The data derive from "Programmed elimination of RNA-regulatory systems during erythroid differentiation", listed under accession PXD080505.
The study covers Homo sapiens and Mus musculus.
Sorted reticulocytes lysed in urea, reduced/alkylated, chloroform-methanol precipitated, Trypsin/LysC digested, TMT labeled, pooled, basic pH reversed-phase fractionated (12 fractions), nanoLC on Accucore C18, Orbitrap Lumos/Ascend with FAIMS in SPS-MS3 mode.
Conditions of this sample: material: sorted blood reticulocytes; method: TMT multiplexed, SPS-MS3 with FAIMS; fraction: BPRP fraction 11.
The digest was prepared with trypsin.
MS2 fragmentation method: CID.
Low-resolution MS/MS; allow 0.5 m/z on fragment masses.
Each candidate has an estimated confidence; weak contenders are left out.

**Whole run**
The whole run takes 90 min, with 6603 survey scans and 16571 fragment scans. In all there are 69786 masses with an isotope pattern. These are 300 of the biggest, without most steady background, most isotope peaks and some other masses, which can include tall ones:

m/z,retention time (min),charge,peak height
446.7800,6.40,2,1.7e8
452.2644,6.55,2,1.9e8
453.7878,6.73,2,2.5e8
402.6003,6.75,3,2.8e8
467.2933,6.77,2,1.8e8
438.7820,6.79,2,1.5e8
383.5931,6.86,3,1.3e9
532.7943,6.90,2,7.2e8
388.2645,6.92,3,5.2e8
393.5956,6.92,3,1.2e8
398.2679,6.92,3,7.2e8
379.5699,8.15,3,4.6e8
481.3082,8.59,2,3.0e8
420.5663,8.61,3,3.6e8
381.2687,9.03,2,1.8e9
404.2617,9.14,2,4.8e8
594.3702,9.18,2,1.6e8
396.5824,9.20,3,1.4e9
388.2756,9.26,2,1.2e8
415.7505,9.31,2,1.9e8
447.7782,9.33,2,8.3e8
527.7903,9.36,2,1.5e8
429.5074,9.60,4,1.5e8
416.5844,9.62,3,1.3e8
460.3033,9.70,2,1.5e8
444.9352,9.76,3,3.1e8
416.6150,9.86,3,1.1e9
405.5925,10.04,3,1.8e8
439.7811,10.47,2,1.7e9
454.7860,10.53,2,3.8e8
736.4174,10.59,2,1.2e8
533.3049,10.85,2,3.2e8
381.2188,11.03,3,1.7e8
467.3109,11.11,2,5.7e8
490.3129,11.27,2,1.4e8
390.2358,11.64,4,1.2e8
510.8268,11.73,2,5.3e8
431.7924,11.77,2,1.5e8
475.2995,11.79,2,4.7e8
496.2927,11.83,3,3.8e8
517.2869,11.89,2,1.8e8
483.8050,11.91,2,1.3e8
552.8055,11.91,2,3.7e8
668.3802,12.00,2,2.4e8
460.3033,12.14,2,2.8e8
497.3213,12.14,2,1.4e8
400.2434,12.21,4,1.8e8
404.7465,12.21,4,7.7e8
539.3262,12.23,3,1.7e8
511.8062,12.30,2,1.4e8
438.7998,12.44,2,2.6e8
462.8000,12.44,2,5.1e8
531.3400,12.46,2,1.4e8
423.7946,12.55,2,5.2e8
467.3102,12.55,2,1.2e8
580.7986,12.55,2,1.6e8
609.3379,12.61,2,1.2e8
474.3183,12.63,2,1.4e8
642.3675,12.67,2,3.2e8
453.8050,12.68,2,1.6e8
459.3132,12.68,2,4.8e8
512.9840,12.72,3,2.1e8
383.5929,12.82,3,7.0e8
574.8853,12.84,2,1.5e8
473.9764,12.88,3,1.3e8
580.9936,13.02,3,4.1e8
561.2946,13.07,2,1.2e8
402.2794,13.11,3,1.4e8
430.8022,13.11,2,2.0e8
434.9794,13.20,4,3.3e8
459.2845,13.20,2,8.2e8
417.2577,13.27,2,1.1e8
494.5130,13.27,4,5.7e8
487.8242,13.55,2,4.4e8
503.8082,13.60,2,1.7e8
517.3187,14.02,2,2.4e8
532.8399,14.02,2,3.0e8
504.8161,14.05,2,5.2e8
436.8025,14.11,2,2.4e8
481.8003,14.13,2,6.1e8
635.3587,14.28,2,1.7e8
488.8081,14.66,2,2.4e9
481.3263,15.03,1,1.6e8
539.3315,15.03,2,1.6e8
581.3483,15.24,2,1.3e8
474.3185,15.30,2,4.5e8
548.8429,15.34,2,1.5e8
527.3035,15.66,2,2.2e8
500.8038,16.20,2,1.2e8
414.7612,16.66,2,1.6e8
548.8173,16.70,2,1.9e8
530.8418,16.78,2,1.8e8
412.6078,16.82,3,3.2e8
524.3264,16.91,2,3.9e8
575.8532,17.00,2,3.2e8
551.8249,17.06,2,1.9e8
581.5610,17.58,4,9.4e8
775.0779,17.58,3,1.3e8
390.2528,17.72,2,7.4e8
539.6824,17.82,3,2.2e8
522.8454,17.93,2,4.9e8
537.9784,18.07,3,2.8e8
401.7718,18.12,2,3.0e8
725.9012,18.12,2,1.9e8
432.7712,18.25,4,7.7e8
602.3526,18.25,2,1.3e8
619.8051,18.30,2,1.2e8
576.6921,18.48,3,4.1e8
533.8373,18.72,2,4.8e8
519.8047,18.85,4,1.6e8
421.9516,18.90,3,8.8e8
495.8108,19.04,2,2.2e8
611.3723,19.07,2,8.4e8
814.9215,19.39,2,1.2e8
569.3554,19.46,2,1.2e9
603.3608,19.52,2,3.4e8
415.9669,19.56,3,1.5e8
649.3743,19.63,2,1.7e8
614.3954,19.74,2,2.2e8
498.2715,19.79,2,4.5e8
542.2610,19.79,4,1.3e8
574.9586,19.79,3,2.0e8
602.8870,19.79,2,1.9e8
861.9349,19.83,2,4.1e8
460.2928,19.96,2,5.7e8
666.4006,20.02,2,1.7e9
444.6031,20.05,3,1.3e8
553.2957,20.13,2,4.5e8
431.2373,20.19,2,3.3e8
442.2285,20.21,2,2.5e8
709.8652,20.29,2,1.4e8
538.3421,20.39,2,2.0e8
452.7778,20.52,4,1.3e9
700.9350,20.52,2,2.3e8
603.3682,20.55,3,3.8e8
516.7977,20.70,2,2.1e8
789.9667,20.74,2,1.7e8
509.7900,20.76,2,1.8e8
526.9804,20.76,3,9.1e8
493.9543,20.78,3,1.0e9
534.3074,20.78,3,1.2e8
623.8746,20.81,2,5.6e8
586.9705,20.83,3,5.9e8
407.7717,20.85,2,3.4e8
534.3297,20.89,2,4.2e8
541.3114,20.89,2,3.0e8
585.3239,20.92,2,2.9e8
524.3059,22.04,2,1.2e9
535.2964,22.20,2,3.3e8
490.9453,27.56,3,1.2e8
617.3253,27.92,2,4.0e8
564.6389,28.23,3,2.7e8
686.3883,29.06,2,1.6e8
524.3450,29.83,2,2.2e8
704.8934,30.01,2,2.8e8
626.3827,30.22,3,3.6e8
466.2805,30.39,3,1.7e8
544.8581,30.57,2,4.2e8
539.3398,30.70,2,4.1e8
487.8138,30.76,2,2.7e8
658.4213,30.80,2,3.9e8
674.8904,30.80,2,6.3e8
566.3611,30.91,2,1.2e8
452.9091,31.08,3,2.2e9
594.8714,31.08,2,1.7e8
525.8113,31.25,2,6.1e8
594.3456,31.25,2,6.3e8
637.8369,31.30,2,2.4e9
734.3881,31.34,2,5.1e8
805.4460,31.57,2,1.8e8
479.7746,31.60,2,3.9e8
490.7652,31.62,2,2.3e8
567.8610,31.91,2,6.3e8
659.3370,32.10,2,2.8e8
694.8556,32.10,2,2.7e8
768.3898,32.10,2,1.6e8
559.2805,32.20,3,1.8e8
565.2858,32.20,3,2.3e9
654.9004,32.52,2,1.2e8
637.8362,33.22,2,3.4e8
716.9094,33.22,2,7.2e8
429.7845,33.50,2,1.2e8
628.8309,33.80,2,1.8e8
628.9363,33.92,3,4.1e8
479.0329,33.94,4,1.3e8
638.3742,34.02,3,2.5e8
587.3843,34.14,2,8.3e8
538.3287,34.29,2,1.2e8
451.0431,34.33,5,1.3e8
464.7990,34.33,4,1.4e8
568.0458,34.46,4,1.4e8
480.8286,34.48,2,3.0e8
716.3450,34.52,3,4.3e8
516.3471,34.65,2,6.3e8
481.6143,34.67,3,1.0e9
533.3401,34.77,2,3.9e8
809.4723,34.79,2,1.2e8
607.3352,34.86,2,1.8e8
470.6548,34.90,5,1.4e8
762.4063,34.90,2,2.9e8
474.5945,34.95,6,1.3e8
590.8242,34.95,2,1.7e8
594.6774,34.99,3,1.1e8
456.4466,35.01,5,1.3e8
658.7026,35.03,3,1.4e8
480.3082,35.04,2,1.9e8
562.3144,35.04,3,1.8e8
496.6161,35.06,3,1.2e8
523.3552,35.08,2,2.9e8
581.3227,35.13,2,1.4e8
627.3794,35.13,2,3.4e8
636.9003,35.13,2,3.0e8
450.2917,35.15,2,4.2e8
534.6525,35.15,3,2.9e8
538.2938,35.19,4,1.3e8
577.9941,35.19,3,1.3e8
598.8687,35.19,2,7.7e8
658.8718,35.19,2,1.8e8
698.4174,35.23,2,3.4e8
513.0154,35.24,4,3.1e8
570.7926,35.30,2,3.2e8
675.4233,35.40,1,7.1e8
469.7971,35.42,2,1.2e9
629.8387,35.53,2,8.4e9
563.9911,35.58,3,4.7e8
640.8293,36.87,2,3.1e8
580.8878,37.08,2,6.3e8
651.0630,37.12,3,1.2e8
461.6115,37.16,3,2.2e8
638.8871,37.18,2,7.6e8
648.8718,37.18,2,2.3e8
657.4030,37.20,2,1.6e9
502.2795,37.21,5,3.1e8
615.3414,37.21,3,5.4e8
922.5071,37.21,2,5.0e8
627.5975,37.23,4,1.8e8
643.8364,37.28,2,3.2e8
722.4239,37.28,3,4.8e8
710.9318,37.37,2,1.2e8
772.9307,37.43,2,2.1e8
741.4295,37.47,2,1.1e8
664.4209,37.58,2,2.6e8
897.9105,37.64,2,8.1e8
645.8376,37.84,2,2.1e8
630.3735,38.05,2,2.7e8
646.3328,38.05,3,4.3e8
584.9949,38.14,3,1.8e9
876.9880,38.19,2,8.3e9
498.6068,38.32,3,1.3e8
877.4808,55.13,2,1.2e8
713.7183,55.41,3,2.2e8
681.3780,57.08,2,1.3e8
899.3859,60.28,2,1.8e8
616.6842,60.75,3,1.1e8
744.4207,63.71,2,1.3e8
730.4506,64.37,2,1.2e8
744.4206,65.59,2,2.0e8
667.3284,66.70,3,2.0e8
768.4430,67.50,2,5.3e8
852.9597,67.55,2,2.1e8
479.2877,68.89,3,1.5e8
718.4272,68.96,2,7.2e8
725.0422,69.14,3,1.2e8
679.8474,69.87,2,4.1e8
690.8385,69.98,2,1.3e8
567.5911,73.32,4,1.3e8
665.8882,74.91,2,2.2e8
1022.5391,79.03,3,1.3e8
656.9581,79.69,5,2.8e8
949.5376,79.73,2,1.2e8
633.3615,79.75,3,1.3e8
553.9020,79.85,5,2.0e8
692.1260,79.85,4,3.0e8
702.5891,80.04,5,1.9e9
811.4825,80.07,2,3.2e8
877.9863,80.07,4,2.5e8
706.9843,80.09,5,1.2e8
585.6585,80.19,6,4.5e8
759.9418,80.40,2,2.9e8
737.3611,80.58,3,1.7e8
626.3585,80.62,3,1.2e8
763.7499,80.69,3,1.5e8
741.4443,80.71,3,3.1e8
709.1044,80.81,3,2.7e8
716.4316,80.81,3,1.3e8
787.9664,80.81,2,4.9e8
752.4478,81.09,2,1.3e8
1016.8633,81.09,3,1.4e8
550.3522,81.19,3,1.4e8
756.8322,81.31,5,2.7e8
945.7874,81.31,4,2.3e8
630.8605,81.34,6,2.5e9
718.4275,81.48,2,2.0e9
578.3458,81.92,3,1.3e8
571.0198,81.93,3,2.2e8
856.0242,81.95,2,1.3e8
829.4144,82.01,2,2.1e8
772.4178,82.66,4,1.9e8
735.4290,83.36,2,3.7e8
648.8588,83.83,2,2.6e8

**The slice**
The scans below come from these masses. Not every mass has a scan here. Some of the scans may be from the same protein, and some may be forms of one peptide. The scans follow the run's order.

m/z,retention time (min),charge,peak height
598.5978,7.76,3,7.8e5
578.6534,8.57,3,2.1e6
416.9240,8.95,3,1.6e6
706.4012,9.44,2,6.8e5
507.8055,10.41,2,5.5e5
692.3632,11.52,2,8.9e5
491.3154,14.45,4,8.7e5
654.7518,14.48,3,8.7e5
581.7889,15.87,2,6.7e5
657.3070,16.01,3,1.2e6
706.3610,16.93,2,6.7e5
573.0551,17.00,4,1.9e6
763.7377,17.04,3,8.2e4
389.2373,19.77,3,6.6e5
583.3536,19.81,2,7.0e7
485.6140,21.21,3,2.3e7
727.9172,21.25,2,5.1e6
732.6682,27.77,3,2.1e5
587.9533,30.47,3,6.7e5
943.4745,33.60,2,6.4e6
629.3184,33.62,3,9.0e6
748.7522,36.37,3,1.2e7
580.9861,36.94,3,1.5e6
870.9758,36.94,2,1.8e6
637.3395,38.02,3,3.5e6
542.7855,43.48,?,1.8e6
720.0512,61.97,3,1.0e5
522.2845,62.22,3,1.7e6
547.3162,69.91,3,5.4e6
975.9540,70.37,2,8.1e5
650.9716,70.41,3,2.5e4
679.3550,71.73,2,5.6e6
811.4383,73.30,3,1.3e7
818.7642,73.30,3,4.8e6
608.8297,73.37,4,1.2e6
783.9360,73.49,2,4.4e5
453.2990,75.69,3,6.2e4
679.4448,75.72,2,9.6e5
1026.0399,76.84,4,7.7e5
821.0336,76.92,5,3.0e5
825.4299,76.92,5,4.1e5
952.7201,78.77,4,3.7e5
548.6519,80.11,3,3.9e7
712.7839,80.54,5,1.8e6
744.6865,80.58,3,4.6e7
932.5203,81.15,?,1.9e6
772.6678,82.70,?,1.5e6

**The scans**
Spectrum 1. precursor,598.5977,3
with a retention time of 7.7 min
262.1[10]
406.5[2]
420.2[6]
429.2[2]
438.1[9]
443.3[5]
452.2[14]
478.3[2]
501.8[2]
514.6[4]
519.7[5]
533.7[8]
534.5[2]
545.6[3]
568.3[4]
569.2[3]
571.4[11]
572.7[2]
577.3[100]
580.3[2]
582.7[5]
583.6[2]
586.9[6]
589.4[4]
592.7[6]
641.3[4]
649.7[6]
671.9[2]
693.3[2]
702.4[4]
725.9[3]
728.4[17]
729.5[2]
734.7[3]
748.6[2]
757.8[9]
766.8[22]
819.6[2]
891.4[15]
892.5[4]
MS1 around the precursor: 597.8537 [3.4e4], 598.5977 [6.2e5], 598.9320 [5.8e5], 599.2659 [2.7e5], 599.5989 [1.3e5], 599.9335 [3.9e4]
Peak assignments: y2 262.1 | y5 641.3 | y6 728.4 | y7 891.4 | y10²⁺ 586.9 | b6²⁺ 452.2 | b7²⁺ 533.7 | b8²⁺ 577.3 | b10²⁺ 702.4 | b11²⁺ 766.8 | b8-H2O²⁺ 568.3 | b11-H2O²⁺ 757.8 | y6 iso1 729.5 | y7 iso1 892.5
Proposed peptide: (tmt)-MM(ox)NGSHYSYSESR [50%]; else (tmt)-M(ox)MNGSHYSYSESR [50%]
The fragments leave the site open.

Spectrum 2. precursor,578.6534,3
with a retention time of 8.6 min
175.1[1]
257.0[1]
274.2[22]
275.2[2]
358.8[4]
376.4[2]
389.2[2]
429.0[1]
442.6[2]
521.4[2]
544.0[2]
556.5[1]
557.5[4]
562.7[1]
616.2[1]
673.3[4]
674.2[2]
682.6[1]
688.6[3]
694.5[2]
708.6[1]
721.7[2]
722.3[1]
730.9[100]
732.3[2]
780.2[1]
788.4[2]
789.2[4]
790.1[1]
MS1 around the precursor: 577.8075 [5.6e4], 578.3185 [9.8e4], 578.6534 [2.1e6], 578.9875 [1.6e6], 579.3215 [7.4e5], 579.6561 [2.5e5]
Peak assignments: y2 274.2 | y3 389.2 | b2²⁺ 358.8 | b6²⁺ 544.0 | b9²⁺ 673.3 | b10²⁺ 730.9 | y7-NH3 732.3
Proposed peptide: (tmt)-EK(tmt)PATTGSDDVR [99%]

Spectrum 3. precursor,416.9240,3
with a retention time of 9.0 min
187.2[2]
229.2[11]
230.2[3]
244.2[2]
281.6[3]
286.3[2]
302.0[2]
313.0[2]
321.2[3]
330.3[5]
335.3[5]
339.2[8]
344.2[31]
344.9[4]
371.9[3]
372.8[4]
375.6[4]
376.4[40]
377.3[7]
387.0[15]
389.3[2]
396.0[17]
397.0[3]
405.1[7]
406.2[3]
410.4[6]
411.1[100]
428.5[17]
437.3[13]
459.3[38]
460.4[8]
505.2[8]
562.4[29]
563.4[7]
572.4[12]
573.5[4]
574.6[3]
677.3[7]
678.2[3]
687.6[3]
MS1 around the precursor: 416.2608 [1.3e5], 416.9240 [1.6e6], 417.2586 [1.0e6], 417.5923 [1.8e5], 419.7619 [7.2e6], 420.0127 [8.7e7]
Peak assignments: y1 376.4 | y4²⁺ 339.2 | b4 572.4 | b6²⁺ 387.0 | b7²⁺ 437.3 | y2-H2O 459.3 | b7-H2O²⁺ 428.5 | p-H2O³⁺ 411.1 | y1 iso1 377.3 | y2-H2O iso1 460.4
Proposed peptide: (tmt)-VEGGSLTK(tmt) [90%]

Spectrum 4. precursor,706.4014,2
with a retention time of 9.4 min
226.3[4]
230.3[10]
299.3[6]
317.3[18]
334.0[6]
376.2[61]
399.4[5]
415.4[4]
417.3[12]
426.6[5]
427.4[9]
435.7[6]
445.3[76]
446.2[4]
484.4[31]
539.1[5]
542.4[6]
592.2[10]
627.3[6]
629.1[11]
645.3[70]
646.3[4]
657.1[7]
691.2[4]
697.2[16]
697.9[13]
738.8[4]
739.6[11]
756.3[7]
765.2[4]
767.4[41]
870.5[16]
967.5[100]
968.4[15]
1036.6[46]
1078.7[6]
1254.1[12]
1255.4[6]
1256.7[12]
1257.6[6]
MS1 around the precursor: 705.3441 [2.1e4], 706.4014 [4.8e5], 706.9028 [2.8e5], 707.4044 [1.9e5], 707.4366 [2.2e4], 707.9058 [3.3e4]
Peak assignments: y1 376.2 | y4 645.3 | y6 870.5 | y6²⁺ 435.7 | y7 967.5 | y7²⁺ 484.4 | b1 317.3 | b2 445.3 | b3 542.4 | b5 767.4 | b8 1036.6 | y4-H2O 627.3 | y5-NH3 756.3 | a2 417.3 | p-H2O²⁺ 697.2 | b2 iso1 446.2 | y4 iso1 646.3 | y7 iso1 968.4
Proposed peptide: (tmt)-SQPPQPGDK(tmt) [99%]

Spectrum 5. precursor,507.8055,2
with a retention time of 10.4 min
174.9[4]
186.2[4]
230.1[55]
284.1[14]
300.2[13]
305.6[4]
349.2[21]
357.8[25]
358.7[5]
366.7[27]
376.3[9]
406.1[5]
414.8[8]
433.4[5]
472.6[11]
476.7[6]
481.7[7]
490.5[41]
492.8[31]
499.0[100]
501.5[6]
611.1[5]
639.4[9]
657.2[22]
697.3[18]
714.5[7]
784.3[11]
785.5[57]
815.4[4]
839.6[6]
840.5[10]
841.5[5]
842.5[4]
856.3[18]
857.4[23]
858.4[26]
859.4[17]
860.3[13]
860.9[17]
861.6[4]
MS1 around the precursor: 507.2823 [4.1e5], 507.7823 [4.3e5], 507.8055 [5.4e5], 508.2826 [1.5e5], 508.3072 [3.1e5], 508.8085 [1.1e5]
Peak assignments: no ion series assigned
Proposed peptide: none found

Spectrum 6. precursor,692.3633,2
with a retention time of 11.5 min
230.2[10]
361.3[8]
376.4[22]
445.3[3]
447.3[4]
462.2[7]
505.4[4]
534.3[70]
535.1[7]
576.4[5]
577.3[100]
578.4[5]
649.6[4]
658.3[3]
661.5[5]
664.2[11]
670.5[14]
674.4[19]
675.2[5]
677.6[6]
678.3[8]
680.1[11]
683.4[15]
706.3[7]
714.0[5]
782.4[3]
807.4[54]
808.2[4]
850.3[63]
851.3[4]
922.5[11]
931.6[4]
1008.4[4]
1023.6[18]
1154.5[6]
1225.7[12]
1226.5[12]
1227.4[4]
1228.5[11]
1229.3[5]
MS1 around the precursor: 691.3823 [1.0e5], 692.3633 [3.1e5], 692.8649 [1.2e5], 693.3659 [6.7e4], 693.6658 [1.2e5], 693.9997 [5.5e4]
Peak assignments: y1 376.4 | y2 447.3 | y3 534.3 | y5 706.3 | y6 807.4 | y7 922.5 | y8 1023.6 | b1 361.3 | b2 462.2 | b3 577.3 | b4 678.3 | b6 850.3 | b8 1008.4 | p-H2O²⁺ 683.4 | b3 iso1 578.4 | y6 iso1 808.2 | b6 iso1 851.3
Proposed peptide: (tmt)-MTDTGDSAK(tmt) [99%]

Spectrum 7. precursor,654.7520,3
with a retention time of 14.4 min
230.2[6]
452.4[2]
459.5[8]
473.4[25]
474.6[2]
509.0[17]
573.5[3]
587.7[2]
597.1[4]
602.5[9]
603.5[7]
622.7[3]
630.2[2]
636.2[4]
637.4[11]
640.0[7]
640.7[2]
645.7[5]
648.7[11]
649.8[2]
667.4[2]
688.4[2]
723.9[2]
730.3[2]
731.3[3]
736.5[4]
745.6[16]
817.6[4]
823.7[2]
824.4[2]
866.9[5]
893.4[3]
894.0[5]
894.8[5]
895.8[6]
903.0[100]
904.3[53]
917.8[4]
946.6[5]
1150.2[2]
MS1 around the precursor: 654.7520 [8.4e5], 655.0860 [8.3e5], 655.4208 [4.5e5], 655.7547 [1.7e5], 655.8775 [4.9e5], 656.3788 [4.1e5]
Peak assignments: y2 473.4 | y4 917.8 | y5²⁺ 509.0 | y6²⁺ 573.5 | b3 817.6 | b4 946.6 | b7²⁺ 745.6 | y4²⁺ or y8³⁺ 459.5 | y2 iso1 474.6
Proposed peptide: (tmt)-K(tmt)TEEVSK(tmt)PK(tmt) [99%]

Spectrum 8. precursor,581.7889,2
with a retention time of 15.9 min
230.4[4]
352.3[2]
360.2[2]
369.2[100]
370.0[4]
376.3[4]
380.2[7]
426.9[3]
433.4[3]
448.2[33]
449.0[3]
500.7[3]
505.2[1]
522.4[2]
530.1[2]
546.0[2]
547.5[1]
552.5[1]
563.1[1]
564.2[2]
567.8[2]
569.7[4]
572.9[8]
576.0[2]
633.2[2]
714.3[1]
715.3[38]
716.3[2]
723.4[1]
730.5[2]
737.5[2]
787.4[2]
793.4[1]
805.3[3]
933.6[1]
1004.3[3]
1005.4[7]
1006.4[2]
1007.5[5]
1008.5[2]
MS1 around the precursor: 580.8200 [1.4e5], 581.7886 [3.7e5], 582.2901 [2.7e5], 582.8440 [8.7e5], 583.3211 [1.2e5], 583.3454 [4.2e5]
Peak assignments: no ion series assigned
Proposed peptide: no peptide assigned

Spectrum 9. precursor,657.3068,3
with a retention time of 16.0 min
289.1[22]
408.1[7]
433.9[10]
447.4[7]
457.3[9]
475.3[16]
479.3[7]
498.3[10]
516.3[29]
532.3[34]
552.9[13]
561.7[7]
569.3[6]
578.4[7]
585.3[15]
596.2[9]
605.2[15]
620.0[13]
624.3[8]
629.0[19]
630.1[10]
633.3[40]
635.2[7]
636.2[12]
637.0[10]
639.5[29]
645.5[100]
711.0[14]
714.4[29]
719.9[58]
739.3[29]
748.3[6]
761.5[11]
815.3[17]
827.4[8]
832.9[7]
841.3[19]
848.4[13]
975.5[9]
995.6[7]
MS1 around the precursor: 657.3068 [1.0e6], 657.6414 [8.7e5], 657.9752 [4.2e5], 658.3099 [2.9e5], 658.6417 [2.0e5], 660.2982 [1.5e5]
Peak assignments: y2 289.1 | y3 475.3 | y4 532.3 | y5 633.3 | y6 761.5 | y7 848.4 | y8²⁺ 498.3 | y9²⁺ 578.4 | y10²⁺ 629.0 | b2 457.3 | b3 585.3 | b4 714.4 | b5 815.3 | b6 975.5 | b7²⁺ 561.7 | b8²⁺ 605.2 | b10²⁺ 719.9 | b12²⁺ 841.3 | y9-H2O²⁺ 569.3 | b7-H2O²⁺ 552.9 | b10-H2O²⁺ 711.0 | b11-H2O²⁺ 739.3
Proposed peptide: (tmt)-NIQETC(cam)M(ox)SQTGWNR [99%]

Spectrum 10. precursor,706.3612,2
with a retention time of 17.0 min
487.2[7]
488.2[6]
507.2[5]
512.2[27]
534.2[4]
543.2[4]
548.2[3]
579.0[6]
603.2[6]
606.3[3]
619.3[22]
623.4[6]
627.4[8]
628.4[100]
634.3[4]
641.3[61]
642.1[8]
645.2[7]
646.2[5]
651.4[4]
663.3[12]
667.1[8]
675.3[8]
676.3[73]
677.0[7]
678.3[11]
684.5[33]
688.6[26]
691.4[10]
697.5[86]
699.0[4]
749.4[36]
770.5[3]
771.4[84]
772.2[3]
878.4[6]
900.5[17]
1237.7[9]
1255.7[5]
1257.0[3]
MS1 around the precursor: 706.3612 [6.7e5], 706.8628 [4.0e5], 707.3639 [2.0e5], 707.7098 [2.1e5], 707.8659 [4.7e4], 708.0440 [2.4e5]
Peak assignments: y4 512.2 | y5 641.3 | b4 634.3 | b5 771.4 | b6 900.5 | b9 1237.7 | b9²⁺ 619.3 | y5-H2O 623.4 | a3 507.2 | a4 606.3 | p-H2O²⁺ 697.5 | y5 iso1 642.1 | b5 iso1 772.2
Proposed peptide: (tmt)-ASFVDEHTVR, carrying a sodium ion in place of a proton (+21.982 Da) at an undetermined site [40%]; else anything else [60%]

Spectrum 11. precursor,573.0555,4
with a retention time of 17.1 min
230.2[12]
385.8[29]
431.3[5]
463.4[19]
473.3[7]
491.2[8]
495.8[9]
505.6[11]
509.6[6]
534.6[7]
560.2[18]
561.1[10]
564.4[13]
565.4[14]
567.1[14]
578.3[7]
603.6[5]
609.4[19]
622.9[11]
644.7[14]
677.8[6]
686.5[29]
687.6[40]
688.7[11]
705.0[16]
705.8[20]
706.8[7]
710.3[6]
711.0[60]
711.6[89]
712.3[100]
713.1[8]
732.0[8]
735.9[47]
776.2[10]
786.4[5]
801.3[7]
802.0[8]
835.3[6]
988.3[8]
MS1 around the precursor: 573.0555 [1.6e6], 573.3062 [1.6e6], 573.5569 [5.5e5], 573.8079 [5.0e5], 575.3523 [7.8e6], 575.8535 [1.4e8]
Peak assignments: y2 463.4 | y5 776.2 | y8²⁺ 686.5 | y9²⁺ 735.9 | y9³⁺ 491.2 | b2 431.3 | b3 560.2
Proposed peptide: (tmt)-SNEQMVSEK(tmt)PSESK(tmt) and a sodium ion in place of a proton (+21.982 Da), position not fixed by the fragments [90%]

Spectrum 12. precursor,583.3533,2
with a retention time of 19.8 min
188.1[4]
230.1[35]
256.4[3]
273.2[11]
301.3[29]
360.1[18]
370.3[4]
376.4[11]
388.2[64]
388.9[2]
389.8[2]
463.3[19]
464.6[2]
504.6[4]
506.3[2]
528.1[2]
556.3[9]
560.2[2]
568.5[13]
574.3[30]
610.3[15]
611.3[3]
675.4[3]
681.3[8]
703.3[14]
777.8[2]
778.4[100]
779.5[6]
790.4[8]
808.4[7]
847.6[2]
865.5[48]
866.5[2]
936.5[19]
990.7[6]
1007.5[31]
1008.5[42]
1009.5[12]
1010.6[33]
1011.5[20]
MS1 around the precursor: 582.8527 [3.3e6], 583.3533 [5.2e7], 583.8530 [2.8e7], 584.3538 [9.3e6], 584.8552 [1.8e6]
Peak assignments: y1 376.4 | y2 463.3 | y3 610.3 | y4 681.3 | y5 778.4 | y6 865.5 | b1 301.3 | b2 388.2 | b4 556.3 | b5 703.3 | b6 790.4 | y6-H2O 847.6 | b2-H2O 370.3 | a1 273.2 | a2 360.1 | a5 675.4 | p-H2O²⁺ 574.3 | y3 iso1 611.3 | y5 iso1 779.5 | y6 iso1 866.5
Proposed peptide: (tmt)-ASPAFSK(tmt) [99%]

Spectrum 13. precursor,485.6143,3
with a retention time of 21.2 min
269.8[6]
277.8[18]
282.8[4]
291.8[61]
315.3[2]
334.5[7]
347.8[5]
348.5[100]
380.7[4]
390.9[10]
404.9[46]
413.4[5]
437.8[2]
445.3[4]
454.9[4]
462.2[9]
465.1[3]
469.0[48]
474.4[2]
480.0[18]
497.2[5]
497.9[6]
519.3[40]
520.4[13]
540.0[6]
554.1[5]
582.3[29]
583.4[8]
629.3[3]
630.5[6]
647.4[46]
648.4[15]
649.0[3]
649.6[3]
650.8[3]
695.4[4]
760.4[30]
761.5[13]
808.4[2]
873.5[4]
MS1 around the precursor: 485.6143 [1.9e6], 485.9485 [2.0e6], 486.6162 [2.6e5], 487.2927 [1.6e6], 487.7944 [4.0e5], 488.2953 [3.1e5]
Peak assignments: y4 462.2 | y5 519.3 | y6 647.4 | y7 760.4 | y7²⁺ 380.7 | y8 873.5 | b4 582.3 | b4²⁺ 291.8 | b5 695.4 | b5²⁺ 348.5 | b6 808.4 | b6²⁺ 404.9 | b7²⁺ 469.0 | y6-H2O 629.3 | y5 iso1 520.4 | b4 iso1 583.4 | y6 iso1 648.4 | y7 iso1 761.5
Proposed peptide: (tmt)-GGTHLLQGLSSR [99%]

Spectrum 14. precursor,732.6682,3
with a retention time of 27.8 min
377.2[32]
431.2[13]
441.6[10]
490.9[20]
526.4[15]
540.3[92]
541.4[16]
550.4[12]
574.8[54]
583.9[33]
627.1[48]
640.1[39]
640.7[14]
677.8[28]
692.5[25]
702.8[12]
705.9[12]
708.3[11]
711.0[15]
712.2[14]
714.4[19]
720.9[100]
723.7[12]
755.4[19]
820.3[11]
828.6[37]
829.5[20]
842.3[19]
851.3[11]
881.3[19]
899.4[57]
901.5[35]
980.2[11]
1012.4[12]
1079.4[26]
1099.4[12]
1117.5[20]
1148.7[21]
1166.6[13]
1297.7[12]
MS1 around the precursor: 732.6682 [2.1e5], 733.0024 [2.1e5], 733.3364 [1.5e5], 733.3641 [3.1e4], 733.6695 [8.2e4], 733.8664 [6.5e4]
Peak assignments: y3 377.2 | y4 540.3 | y5 627.1 | y6 755.4 | y7 842.3 | y8 899.4 | y10 1117.5 | b2 431.2 | b5 851.3 | b6 980.2 | b6²⁺ 490.9 | b7 1079.4 | b8 1166.6 | b8²⁺ 583.9 | b9 1297.7 | b10²⁺ 677.8 | b13²⁺ 828.6 | y9-H2O 1012.4 | y10-H2O²⁺ 550.4 | b8-H2O²⁺ 574.8 | b14-H2O²⁺ 901.5 | y4 iso1 541.4
Proposed peptide: (tmt)-SNPYC(cam)EVSMGSQSYTTR [99%]

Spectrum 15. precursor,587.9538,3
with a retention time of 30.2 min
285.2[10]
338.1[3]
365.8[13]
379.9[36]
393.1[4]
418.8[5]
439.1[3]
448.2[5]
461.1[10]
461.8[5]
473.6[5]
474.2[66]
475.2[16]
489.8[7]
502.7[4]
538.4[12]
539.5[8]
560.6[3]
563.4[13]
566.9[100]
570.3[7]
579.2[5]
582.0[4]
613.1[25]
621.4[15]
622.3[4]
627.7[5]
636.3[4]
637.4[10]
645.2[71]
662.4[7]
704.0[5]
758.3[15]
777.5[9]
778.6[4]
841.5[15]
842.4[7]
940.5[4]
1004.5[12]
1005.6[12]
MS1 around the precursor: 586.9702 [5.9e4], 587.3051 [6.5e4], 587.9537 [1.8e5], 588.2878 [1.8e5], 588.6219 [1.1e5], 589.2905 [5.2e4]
Peak assignments: y2 338.1 | y4 538.4 | y5 637.4 | y7 841.5 | y8 1004.5 | y8²⁺ 502.7 | y10²⁺ 645.2 | b2 474.2 | b3 621.4 | b4 758.3 | b4²⁺ 379.9 | b5²⁺ 461.1 | b6²⁺ 489.8 | b7²⁺ 563.4 | b8²⁺ 613.1 | b9²⁺ 662.4 | b10-H2O²⁺ 704.0 | p-H2O³⁺ 582.0 | b2 iso1 475.2 | b3 iso1 622.3 | y7 iso1 842.4
Proposed peptide: (tmt)-EDFHYGM(ox)VVTYR [99%]

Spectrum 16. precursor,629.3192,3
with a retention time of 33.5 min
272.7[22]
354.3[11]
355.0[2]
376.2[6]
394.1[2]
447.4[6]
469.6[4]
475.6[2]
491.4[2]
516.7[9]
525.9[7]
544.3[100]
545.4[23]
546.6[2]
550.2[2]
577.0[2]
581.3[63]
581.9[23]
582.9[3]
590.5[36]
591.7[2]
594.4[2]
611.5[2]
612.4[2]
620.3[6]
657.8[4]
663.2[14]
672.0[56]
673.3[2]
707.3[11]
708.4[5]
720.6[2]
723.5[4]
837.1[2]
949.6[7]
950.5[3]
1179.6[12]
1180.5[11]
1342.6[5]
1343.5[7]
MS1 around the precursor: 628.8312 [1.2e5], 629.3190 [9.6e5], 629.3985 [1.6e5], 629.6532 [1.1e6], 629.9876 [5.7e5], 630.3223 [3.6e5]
Peak assignments: y1 376.2 | y2 447.4 | y3 544.3 | y3²⁺ 272.7 | y4 707.3 | y4²⁺ 354.3 | y6²⁺ 469.6 | b4 723.5 | b6 949.6 | b6²⁺ 475.6 | b7²⁺ 525.9 | b8 1179.6 | b8²⁺ 590.5 | b9 1342.6 | b9²⁺ 672.0 | b7-H2O²⁺ 516.7 | b8-H2O²⁺ 581.3 | y3 iso1 545.4 | y4 iso1 708.4 | b6 iso1 950.5 | b8 iso1 1180.5
Proposed peptide: (tmt)-AFDC(cam)PETEYPAK(tmt) [99%]

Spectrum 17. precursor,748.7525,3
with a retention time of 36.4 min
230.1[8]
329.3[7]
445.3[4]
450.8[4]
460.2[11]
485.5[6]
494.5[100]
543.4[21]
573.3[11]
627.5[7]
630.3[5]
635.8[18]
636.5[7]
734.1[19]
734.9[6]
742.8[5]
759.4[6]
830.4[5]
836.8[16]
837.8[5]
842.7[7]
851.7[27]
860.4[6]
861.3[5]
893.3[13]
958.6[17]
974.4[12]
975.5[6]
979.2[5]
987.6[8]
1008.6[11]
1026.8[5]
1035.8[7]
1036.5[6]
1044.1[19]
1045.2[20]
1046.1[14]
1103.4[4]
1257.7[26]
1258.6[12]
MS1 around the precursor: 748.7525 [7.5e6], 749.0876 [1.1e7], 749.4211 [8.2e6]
Peak assignments: y5 543.4 | y6²⁺ 450.8 | y7 987.6 | y7²⁺ 494.5 | y10²⁺ 635.8 | y14²⁺ 836.8 | y15²⁺ 893.3 | y16²⁺ 958.6 | b1 329.3 | b2 460.2 | b3 573.3 | b4 630.3 | b5 759.4 | b6 860.4 | b7 974.4 | b10 1257.7 | b12²⁺ 851.7 | b15²⁺ 979.2 | b16²⁺ 1035.8 | b16-H2O²⁺ 1026.8 | p-H2O³⁺ 742.8 | b7 iso1 975.5 | b10 iso1 1258.6
Proposed peptide: (tmt)-VMLGETNPADSK(tmt)PGTIR [99%]

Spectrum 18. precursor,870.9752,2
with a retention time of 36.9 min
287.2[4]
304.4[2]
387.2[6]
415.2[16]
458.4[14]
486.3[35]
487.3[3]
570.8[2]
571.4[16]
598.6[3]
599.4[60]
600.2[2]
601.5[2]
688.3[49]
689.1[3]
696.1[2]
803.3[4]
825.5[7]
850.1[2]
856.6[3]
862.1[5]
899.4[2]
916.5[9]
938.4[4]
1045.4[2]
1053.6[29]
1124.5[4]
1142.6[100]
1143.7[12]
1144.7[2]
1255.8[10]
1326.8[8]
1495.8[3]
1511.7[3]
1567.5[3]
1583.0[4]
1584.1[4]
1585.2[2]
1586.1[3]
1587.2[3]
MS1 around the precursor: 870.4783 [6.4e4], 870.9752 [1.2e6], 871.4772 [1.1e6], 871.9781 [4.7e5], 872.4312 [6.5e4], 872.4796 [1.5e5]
Peak assignments: y4 487.3 | y6 688.3 | y7 803.3 | y8 916.5 | y9 1045.4 | y10 1142.6 | y11 1255.8 | y12 1326.8 | b1 287.2 | b2 415.2 | b3 486.3 | b4 599.4 | b6 825.5 | b8 1053.6 | b12 1495.8 | y8-NH3 899.4 | y10-H2O 1124.5 | a2 387.2 | a3 458.4 | a4 571.4 | p-H2O²⁺ 862.1 | b4 iso1 600.2 | y10 iso1 1143.7
Proposed peptide: (tmt)-GQAIPELDSNLQAR [99%]

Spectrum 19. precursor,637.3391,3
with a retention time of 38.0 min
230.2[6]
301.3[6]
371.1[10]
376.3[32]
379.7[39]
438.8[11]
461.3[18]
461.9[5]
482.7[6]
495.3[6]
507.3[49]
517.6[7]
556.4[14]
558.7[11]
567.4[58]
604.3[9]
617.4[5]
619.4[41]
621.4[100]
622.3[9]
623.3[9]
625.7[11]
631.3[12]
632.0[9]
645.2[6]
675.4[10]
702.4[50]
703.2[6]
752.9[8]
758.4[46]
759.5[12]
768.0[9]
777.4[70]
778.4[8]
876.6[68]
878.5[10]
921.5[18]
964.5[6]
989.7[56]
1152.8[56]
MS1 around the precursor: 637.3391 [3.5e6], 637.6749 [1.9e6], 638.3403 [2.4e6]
Peak assignments: y1 376.3 | y2 507.3 | y3 621.4 | y4 758.4 | y4²⁺ 379.7 | y5 921.5 | y5²⁺ 461.3 | y7²⁺ 567.4 | b5 777.4 | b6²⁺ 438.8 | b7 989.7 | b7²⁺ 495.3 | b8 1152.8 | b10²⁺ 702.4 | b11²⁺ 768.0 | y3-NH3 604.3 | p-H2O³⁺ 631.3 | y3 iso1 622.3 | y4 iso1 759.5 | b5 iso1 778.4
Proposed peptide: (tmt)-NNGFDVLYHNMK(tmt) [99%]

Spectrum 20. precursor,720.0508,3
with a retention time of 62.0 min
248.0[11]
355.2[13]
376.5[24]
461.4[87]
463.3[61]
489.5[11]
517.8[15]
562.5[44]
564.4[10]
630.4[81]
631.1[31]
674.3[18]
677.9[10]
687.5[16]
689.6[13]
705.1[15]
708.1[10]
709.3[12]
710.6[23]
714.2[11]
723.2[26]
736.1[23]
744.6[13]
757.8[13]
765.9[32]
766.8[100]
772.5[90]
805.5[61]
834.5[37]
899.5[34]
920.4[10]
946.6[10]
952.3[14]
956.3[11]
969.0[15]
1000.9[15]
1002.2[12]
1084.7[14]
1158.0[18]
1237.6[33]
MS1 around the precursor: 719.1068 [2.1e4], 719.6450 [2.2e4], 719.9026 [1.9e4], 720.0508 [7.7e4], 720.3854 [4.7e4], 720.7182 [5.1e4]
Peak assignments: y1 376.5 | y2 489.5 | y4 687.5 | y6 899.5 | y10²⁺ 723.2 | y11²⁺ 772.5 | b8²⁺ 630.4 | b10²⁺ 736.1
Proposed peptide: (tmt)-HFTVMNYDPDVVLK(tmt) + a sodium ion in place of a proton (+21.982 Da) (site open) [30%]; else anything else [70%]

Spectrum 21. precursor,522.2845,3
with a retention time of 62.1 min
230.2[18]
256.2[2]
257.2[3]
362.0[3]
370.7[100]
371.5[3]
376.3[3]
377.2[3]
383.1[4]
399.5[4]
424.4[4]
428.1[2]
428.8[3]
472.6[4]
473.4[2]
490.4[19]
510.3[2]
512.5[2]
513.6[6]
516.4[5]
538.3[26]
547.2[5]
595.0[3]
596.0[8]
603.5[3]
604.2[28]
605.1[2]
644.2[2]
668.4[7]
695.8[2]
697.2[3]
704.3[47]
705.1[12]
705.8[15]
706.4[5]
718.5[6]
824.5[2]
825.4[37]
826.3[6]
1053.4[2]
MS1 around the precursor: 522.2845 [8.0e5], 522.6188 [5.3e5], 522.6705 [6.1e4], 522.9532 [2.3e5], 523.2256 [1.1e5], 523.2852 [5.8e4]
Peak assignments: no ion series assigned
Proposed peptide: unknown

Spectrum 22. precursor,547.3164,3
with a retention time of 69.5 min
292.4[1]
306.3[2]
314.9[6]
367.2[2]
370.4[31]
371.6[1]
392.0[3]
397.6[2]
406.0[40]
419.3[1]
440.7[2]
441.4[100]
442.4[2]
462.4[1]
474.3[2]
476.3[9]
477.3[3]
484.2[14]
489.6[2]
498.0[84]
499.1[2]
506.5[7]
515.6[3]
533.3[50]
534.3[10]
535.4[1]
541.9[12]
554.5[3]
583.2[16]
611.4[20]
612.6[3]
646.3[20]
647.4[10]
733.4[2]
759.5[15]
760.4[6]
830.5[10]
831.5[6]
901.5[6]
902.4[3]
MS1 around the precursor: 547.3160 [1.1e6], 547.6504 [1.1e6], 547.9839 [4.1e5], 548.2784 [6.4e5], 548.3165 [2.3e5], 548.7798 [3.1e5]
Peak assignments: y4 476.3 | y5 533.3 | y6 646.3 | y7 759.5 | y8 830.5 | y9 901.5 | b2 474.3 | b4²⁺ 370.4 | b5²⁺ 406.0 | b6²⁺ 441.4 | b7²⁺ 498.0 | b8²⁺ 554.5 | b3 or b10²⁺ 611.4 | y4 iso1 477.3 | y5 iso1 534.3 | y6 iso1 647.4 | y7 iso1 760.4 | y8 iso1 831.5 | y9 iso1 902.4
Proposed peptide: (tmt)-LMHQAALLGGMIR [99%]

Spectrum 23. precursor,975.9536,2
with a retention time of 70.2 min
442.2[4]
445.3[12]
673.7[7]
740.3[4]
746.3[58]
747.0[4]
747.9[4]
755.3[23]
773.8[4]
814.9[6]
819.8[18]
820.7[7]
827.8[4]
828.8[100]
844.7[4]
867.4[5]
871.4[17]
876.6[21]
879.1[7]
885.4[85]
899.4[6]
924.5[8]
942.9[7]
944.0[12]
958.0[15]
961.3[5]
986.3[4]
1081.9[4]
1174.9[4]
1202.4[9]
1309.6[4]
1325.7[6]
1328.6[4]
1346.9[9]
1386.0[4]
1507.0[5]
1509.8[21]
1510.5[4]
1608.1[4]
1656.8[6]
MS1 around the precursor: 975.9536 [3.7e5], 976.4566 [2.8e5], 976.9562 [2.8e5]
Peak assignments: y3 442.2 | b2 445.3 | b5 740.3 | b6 871.4 | b9 1202.4 | b11 1346.9 | b12 1509.8 | b13 1656.8 | b11-H2O 1328.6
Proposed peptide: (tmt)-NTPPTMDTDGSYFLY [90%]

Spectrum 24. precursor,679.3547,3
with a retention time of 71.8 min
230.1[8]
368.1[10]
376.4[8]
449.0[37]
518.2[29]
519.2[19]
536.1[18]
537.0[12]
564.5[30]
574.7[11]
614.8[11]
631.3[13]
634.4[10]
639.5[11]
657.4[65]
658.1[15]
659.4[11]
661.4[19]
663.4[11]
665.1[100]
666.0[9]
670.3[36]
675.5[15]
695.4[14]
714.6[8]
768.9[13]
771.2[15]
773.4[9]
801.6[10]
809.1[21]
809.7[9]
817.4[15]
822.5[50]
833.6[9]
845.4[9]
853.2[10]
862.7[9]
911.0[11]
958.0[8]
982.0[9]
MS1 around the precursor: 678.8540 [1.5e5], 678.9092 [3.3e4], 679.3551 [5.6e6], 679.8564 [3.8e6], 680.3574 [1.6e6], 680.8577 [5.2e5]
Peak assignments: no ion series assigned
Proposed peptide: no reliable match

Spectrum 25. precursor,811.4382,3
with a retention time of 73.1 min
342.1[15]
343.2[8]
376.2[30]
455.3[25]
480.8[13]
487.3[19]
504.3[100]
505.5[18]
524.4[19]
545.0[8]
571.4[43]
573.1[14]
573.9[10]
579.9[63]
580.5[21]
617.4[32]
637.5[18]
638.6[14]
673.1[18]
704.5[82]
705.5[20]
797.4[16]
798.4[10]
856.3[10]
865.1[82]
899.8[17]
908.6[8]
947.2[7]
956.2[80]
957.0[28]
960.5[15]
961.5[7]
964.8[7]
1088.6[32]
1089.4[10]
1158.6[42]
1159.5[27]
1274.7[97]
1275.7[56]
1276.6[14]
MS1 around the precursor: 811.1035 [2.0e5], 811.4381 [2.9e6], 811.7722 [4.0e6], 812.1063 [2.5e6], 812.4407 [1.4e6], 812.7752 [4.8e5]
Peak assignments: y1 376.2 | y2 504.3 | y3 617.4 | y4 704.5 | y8 1158.6 | y8²⁺ 579.9 | y10²⁺ 673.1 | b3 571.4 | b5 797.4 | b6 960.5 | b6²⁺ 480.8 | b7 1088.6 | b7²⁺ 545.0 | b9 1274.7 | b13²⁺ 865.1 | b14²⁺ 908.6 | b15²⁺ 964.8 | y2-NH3 487.3 | b15-H2O²⁺ 956.2 | y2 iso1 505.5 | y4 iso1 705.5 | b5 iso1 798.4 | b6 iso1 961.5 | b7 iso1 1089.4 | y8 iso1 1159.5 | b9 iso1 1275.7
Proposed peptide: (tmt)-IDLPEYQGEPDEISIQK(tmt) [99%]

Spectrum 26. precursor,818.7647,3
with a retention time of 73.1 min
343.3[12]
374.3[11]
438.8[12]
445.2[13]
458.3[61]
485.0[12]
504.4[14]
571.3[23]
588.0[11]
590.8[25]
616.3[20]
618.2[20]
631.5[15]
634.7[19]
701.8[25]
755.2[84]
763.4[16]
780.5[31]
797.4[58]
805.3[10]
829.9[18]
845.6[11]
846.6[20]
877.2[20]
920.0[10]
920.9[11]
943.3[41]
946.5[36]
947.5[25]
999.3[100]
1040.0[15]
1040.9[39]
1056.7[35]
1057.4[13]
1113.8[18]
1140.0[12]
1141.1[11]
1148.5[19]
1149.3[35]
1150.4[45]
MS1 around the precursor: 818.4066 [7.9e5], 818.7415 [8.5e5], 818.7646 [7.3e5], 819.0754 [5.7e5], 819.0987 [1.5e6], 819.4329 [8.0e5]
Peak assignments: y2 504.4 | y6 946.5 | y8²⁺ 590.8 | y12²⁺ 829.9 | y15²⁺ 999.3 | y16²⁺ 1056.7 | b1 343.3 | b2 458.3 | b3 571.3 | b5 797.4 | b11²⁺ 755.2 | b16²⁺ 1040.0 | y6 iso1 947.5
Proposed peptide: (tmt)-IDLPEYQGEPDEISIQK(tmt), carrying a sodium ion in place of a proton (+21.982 Da) at an undetermined site [40%]; else anything else [60%]

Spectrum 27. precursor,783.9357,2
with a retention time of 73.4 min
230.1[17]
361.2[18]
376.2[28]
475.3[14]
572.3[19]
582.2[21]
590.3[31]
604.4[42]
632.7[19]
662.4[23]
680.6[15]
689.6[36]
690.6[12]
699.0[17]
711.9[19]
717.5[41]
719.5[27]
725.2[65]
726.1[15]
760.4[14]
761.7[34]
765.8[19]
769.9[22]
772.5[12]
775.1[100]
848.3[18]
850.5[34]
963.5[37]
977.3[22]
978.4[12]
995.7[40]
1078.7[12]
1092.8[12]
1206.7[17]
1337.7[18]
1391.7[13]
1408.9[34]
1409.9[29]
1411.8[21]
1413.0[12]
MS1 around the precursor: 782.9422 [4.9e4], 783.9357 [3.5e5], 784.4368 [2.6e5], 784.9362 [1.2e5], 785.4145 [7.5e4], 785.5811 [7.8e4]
Peak assignments: y1 376.2 | y3 590.3 | y4 719.5 | y5 850.5 | y6 963.5 | y7 1092.8 | y8 1206.7 | b1 361.2 | b2 475.3 | b3 604.4 | b4 717.5 | b5 848.3 | b6 977.3 | b7 1078.7 | y3-H2O 572.3 | p-H2O²⁺ 775.1 | b6 iso1 978.4
Proposed peptide: (tmt)-MNEIMETLK(tmt) [99%]

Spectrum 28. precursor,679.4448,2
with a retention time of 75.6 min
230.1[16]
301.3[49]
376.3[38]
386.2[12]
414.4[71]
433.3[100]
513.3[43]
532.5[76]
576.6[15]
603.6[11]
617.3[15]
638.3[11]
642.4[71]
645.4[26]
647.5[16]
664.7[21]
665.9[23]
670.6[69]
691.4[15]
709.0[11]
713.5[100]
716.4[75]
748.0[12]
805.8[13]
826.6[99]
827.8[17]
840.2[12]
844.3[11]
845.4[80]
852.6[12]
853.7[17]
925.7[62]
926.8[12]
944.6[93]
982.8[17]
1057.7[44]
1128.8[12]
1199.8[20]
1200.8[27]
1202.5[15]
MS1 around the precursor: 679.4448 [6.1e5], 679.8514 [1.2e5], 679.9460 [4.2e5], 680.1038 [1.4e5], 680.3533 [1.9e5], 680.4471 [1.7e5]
Peak assignments: y1 376.3 | y2 433.3 | y3 532.5 | y4 645.4 | y5 716.4 | y6 845.4 | y7 944.6 | y8 1057.7 | b1 301.3 | b2 414.4 | b3 513.3 | b4 642.4 | b5 713.5 | b6 826.6 | b7 925.7 | b8 982.8 | a2 386.2 | p-H2O²⁺ 670.6 | b7 iso1 926.8
Proposed peptide: (tmt)-AIVEALVGK(tmt) [99%]

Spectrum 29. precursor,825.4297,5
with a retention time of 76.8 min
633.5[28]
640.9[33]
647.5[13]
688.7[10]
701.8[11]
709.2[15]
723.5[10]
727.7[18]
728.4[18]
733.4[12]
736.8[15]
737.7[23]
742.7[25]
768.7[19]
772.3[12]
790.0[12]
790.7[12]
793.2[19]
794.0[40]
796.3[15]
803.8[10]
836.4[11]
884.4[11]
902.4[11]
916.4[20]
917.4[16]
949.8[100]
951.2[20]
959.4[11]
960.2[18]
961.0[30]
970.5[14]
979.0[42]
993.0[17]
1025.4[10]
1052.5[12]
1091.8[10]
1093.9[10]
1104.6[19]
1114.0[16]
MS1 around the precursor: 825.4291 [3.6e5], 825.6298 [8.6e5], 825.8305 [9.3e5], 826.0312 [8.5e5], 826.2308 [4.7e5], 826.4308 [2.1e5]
Peak assignments: y7 916.4 | y23³⁺ 979.0 | b4 723.5 | b15-H2O²⁺ 949.8
Proposed peptide: (tmt)-AFQFVETHGEVC(cam)PANWTPESPTIK(tmt)PSPTASK(tmt), carrying a sodium ion in place of a proton (+21.982 Da) at an undetermined site [40%]; else anything else [60%]

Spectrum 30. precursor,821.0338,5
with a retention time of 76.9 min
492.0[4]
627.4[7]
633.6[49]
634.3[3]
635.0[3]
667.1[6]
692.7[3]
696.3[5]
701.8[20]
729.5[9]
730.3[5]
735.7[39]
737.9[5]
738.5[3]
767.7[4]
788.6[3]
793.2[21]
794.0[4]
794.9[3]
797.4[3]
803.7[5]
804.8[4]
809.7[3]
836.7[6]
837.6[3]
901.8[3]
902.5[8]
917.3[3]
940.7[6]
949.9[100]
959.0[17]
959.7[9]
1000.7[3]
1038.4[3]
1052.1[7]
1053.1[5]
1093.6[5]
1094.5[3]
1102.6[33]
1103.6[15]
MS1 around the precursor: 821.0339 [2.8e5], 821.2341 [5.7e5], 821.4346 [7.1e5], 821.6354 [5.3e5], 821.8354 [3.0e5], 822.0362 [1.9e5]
Peak assignments: y11²⁺ 793.2 | b15²⁺ 959.0 | b16²⁺ 1052.1 | b17²⁺ 1102.6 | y14²⁺ or b15-H2O²⁺ 949.9
Proposed peptide: (tmt)-AFQFVETHGEVC(cam)PANWTPESPTIK(tmt)PSPTASK(tmt) [90%]

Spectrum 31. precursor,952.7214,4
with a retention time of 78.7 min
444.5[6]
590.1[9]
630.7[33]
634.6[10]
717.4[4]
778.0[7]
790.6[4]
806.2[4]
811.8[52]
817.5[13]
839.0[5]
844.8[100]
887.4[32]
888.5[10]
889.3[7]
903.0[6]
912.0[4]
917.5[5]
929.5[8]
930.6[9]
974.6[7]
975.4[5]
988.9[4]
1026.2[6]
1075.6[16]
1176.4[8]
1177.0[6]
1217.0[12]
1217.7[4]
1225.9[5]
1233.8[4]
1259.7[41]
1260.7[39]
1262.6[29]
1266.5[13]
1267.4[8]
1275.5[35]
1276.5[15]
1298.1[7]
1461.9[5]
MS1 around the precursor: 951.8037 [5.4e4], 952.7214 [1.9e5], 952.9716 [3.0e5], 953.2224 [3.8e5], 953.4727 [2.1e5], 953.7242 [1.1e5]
Peak assignments: y8 790.6 | y9 887.4 | y9²⁺ 444.5 | y10 974.6 | y11 1075.6 | y13 1259.7 | y13²⁺ 630.7 | y24²⁺ 1176.4 | y25²⁺ 1233.8 | y26²⁺ 1262.6 | b23²⁺ 1225.9 | b24²⁺ 1275.5 | b24-H2O²⁺ 1266.5 | b7 or y19²⁺ 929.5 | y9 iso1 888.5 | y10 iso1 975.4 | y13 iso1 1260.7
Proposed peptide: (tmt)-VGLVEDSPSTAGDGDDSPVVSLTVPSTSPPSSSGLSR plus a sodium ion in place of a proton (+21.982 Da), site not determined [40%]; else anything else [60%]

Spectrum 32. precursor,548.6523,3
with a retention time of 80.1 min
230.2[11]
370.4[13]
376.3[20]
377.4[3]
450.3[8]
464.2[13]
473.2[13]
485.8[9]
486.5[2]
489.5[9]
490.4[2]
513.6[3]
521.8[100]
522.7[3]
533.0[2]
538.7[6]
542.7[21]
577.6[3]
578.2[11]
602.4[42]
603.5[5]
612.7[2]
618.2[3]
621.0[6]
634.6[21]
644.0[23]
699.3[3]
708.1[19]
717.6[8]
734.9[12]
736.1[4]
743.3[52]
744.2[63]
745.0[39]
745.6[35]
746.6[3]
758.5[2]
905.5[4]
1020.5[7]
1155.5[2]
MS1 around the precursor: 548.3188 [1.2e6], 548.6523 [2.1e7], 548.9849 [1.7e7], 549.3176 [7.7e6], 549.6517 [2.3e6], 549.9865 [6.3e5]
Peak assignments: y1 376.3 | y2 489.5 | y3 602.4 | y4 717.6 | y9²⁺ 634.6 | b6²⁺ 464.2 | b7²⁺ 521.8 | b8 1155.5 | b5-H2O 758.5 | y8²⁺ or b8²⁺ 578.2 | p-H2O³⁺ 542.7 | y3 iso1 603.5
Proposed peptide: (tmt)-FLQASEDLLK(tmt) with a sodium ion in place of a proton (+21.982 Da); the site is not settled [90%]

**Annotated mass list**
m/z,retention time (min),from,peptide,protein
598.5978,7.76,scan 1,(tmt)-MM(ox)NGSHYSYSESR (site uncertain),Park7
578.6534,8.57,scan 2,(tmt)-EK(tmt)PATTGSDDVR,G6pdx
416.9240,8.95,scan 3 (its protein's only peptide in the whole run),(tmt)-VEGGSLTK(tmt),Ppm1a (rests on one peptide)
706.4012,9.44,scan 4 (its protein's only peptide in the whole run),(tmt)-SQPPQPGDK(tmt),Daam1 (rests on one peptide)
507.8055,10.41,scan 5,unknown,-
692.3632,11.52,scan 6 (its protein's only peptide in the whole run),(tmt)-MTDTGDSAK(tmt),Fig4 (rests on one peptide)
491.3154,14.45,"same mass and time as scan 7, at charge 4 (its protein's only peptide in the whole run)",(tmt)-K(tmt)TEEVSK(tmt)PK(tmt),Cast (rests on one peptide)
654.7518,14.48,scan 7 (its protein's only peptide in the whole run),(tmt)-K(tmt)TEEVSK(tmt)PK(tmt),Cast (rests on one peptide)
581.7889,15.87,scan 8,unknown,-
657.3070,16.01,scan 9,(tmt)-NIQETC(cam)M(ox)SQTGWNR,G6pdx
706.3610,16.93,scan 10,(tmt)-ASFVDEHTVR with a sodium ion in place of a proton (+21.982 Da) (unlocalised) (only a guess),"Txnrd2, if the peptide is right"
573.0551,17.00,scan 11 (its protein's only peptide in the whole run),(tmt)-SNEQMVSEK(tmt)PSESK(tmt) with a sodium ion in place of a proton (+21.982 Da); the site is not settled,Cast (rests on one peptide)
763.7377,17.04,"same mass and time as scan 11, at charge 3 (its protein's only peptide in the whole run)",(tmt)-SNEQMVSEK(tmt)PSESK(tmt) with a sodium ion in place of a proton (+21.982 Da); the site is not settled,Cast (rests on one peptide)
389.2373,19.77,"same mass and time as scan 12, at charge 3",(tmt)-ASPAFSK(tmt),Yod1
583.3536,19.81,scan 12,(tmt)-ASPAFSK(tmt),Yod1
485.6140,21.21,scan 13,(tmt)-GGTHLLQGLSSR,Yod1
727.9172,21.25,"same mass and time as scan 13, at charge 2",(tmt)-GGTHLLQGLSSR,Yod1
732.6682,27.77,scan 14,(tmt)-SNPYC(cam)EVSMGSQSYTTR,Itsn2
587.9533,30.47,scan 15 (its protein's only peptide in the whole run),(tmt)-EDFHYGM(ox)VVTYR,Cr1l (rests on one peptide)
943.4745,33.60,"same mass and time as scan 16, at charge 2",(tmt)-AFDC(cam)PETEYPAK(tmt),Nrdc
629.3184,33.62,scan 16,(tmt)-AFDC(cam)PETEYPAK(tmt),Nrdc
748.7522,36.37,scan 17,(tmt)-VMLGETNPADSK(tmt)PGTIR,Nme1 (or a close relative)
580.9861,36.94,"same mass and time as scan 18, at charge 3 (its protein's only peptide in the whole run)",(tmt)-GQAIPELDSNLQAR,Haus6 (rests on one peptide)
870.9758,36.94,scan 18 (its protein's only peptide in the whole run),(tmt)-GQAIPELDSNLQAR,Haus6 (rests on one peptide)
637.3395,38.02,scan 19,(tmt)-NNGFDVLYHNMK(tmt),Fcho2
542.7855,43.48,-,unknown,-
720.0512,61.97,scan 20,(tmt)-HFTVMNYDPDVVLK(tmt) with a sodium ion in place of a proton (+21.982 Da) (unlocalised) (only a guess),"Ttll12, if the peptide is right"
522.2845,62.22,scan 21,unknown,-
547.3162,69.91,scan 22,(tmt)-LMHQAALLGGMIR,Txnrd2
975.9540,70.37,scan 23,(tmt)-NTPPTMDTDGSYFLY,-
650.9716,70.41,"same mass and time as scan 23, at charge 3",(tmt)-NTPPTMDTDGSYFLY,-
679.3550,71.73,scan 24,unknown,-
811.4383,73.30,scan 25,(tmt)-IDLPEYQGEPDEISIQK(tmt),Itpa
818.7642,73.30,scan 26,(tmt)-IDLPEYQGEPDEISIQK(tmt) with a sodium ion in place of a proton (+21.982 Da); the site is not settled (only a guess),"Itpa, if the peptide is right"
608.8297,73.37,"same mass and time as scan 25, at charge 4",(tmt)-IDLPEYQGEPDEISIQK(tmt),Itpa
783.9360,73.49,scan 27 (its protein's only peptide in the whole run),(tmt)-MNEIMETLK(tmt),Bccip (rests on one peptide)
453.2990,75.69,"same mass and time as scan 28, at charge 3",(tmt)-AIVEALVGK(tmt),Park7
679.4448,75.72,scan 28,(tmt)-AIVEALVGK(tmt),Park7
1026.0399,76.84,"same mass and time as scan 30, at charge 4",(tmt)-AFQFVETHGEVC(cam)PANWTPESPTIK(tmt)PSPTASK(tmt),Prdx3
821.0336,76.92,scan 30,(tmt)-AFQFVETHGEVC(cam)PANWTPESPTIK(tmt)PSPTASK(tmt),Prdx3
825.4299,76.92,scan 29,(tmt)-AFQFVETHGEVC(cam)PANWTPESPTIK(tmt)PSPTASK(tmt) with a sodium ion in place of a proton (+21.982 Da); the site is not settled (only a guess),"Prdx3, if the peptide is right"
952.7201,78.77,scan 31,(tmt)-VGLVEDSPSTAGDGDDSPVVSLTVPSTSPPSSSGLSR + a sodium ion in place of a proton (+21.982 Da) (site open) (only a guess),"Pacs1, if the peptide is right"
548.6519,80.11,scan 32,"(tmt)-FLQASEDLLK(tmt) and a sodium ion in place of a proton (+21.982 Da), position not fixed by the fragments",Nme1
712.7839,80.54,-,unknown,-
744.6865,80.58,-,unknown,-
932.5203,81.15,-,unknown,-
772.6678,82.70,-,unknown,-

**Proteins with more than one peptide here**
- Scans 1 and 28: 2 peptides of Parkinson disease protein 7 homolog (Park7, Q99LX0). These scans cover residues 133-145 and 167-175 of its 189 residues.
- Scans 2 and 9: 2 peptides of Glucose-6-phosphate 1-dehydrogenase X (G6pdx, Q00612). These scans cover residues 153-166 and 274-285 of its 515 residues.
- Scans 7 and 11: 2 peptides of Calpastatin (Cast, P51125). These scans cover residues 165-178 and 772-780 of its 788 residues.
- Scans 12 and 13: 2 peptides of Ubiquitin thioesterase OTU1 (Yod1, Q8CB27). These scans cover residues 50-61 and 124-130 of its 343 residues.
- Scans 17 and 32: 2 peptides of Nucleoside diphosphate kinase A (Nme1, P15532). These scans cover residues 40-49 and 89-105 of its 152 residues. 1 of the peptides could also come from a close relative.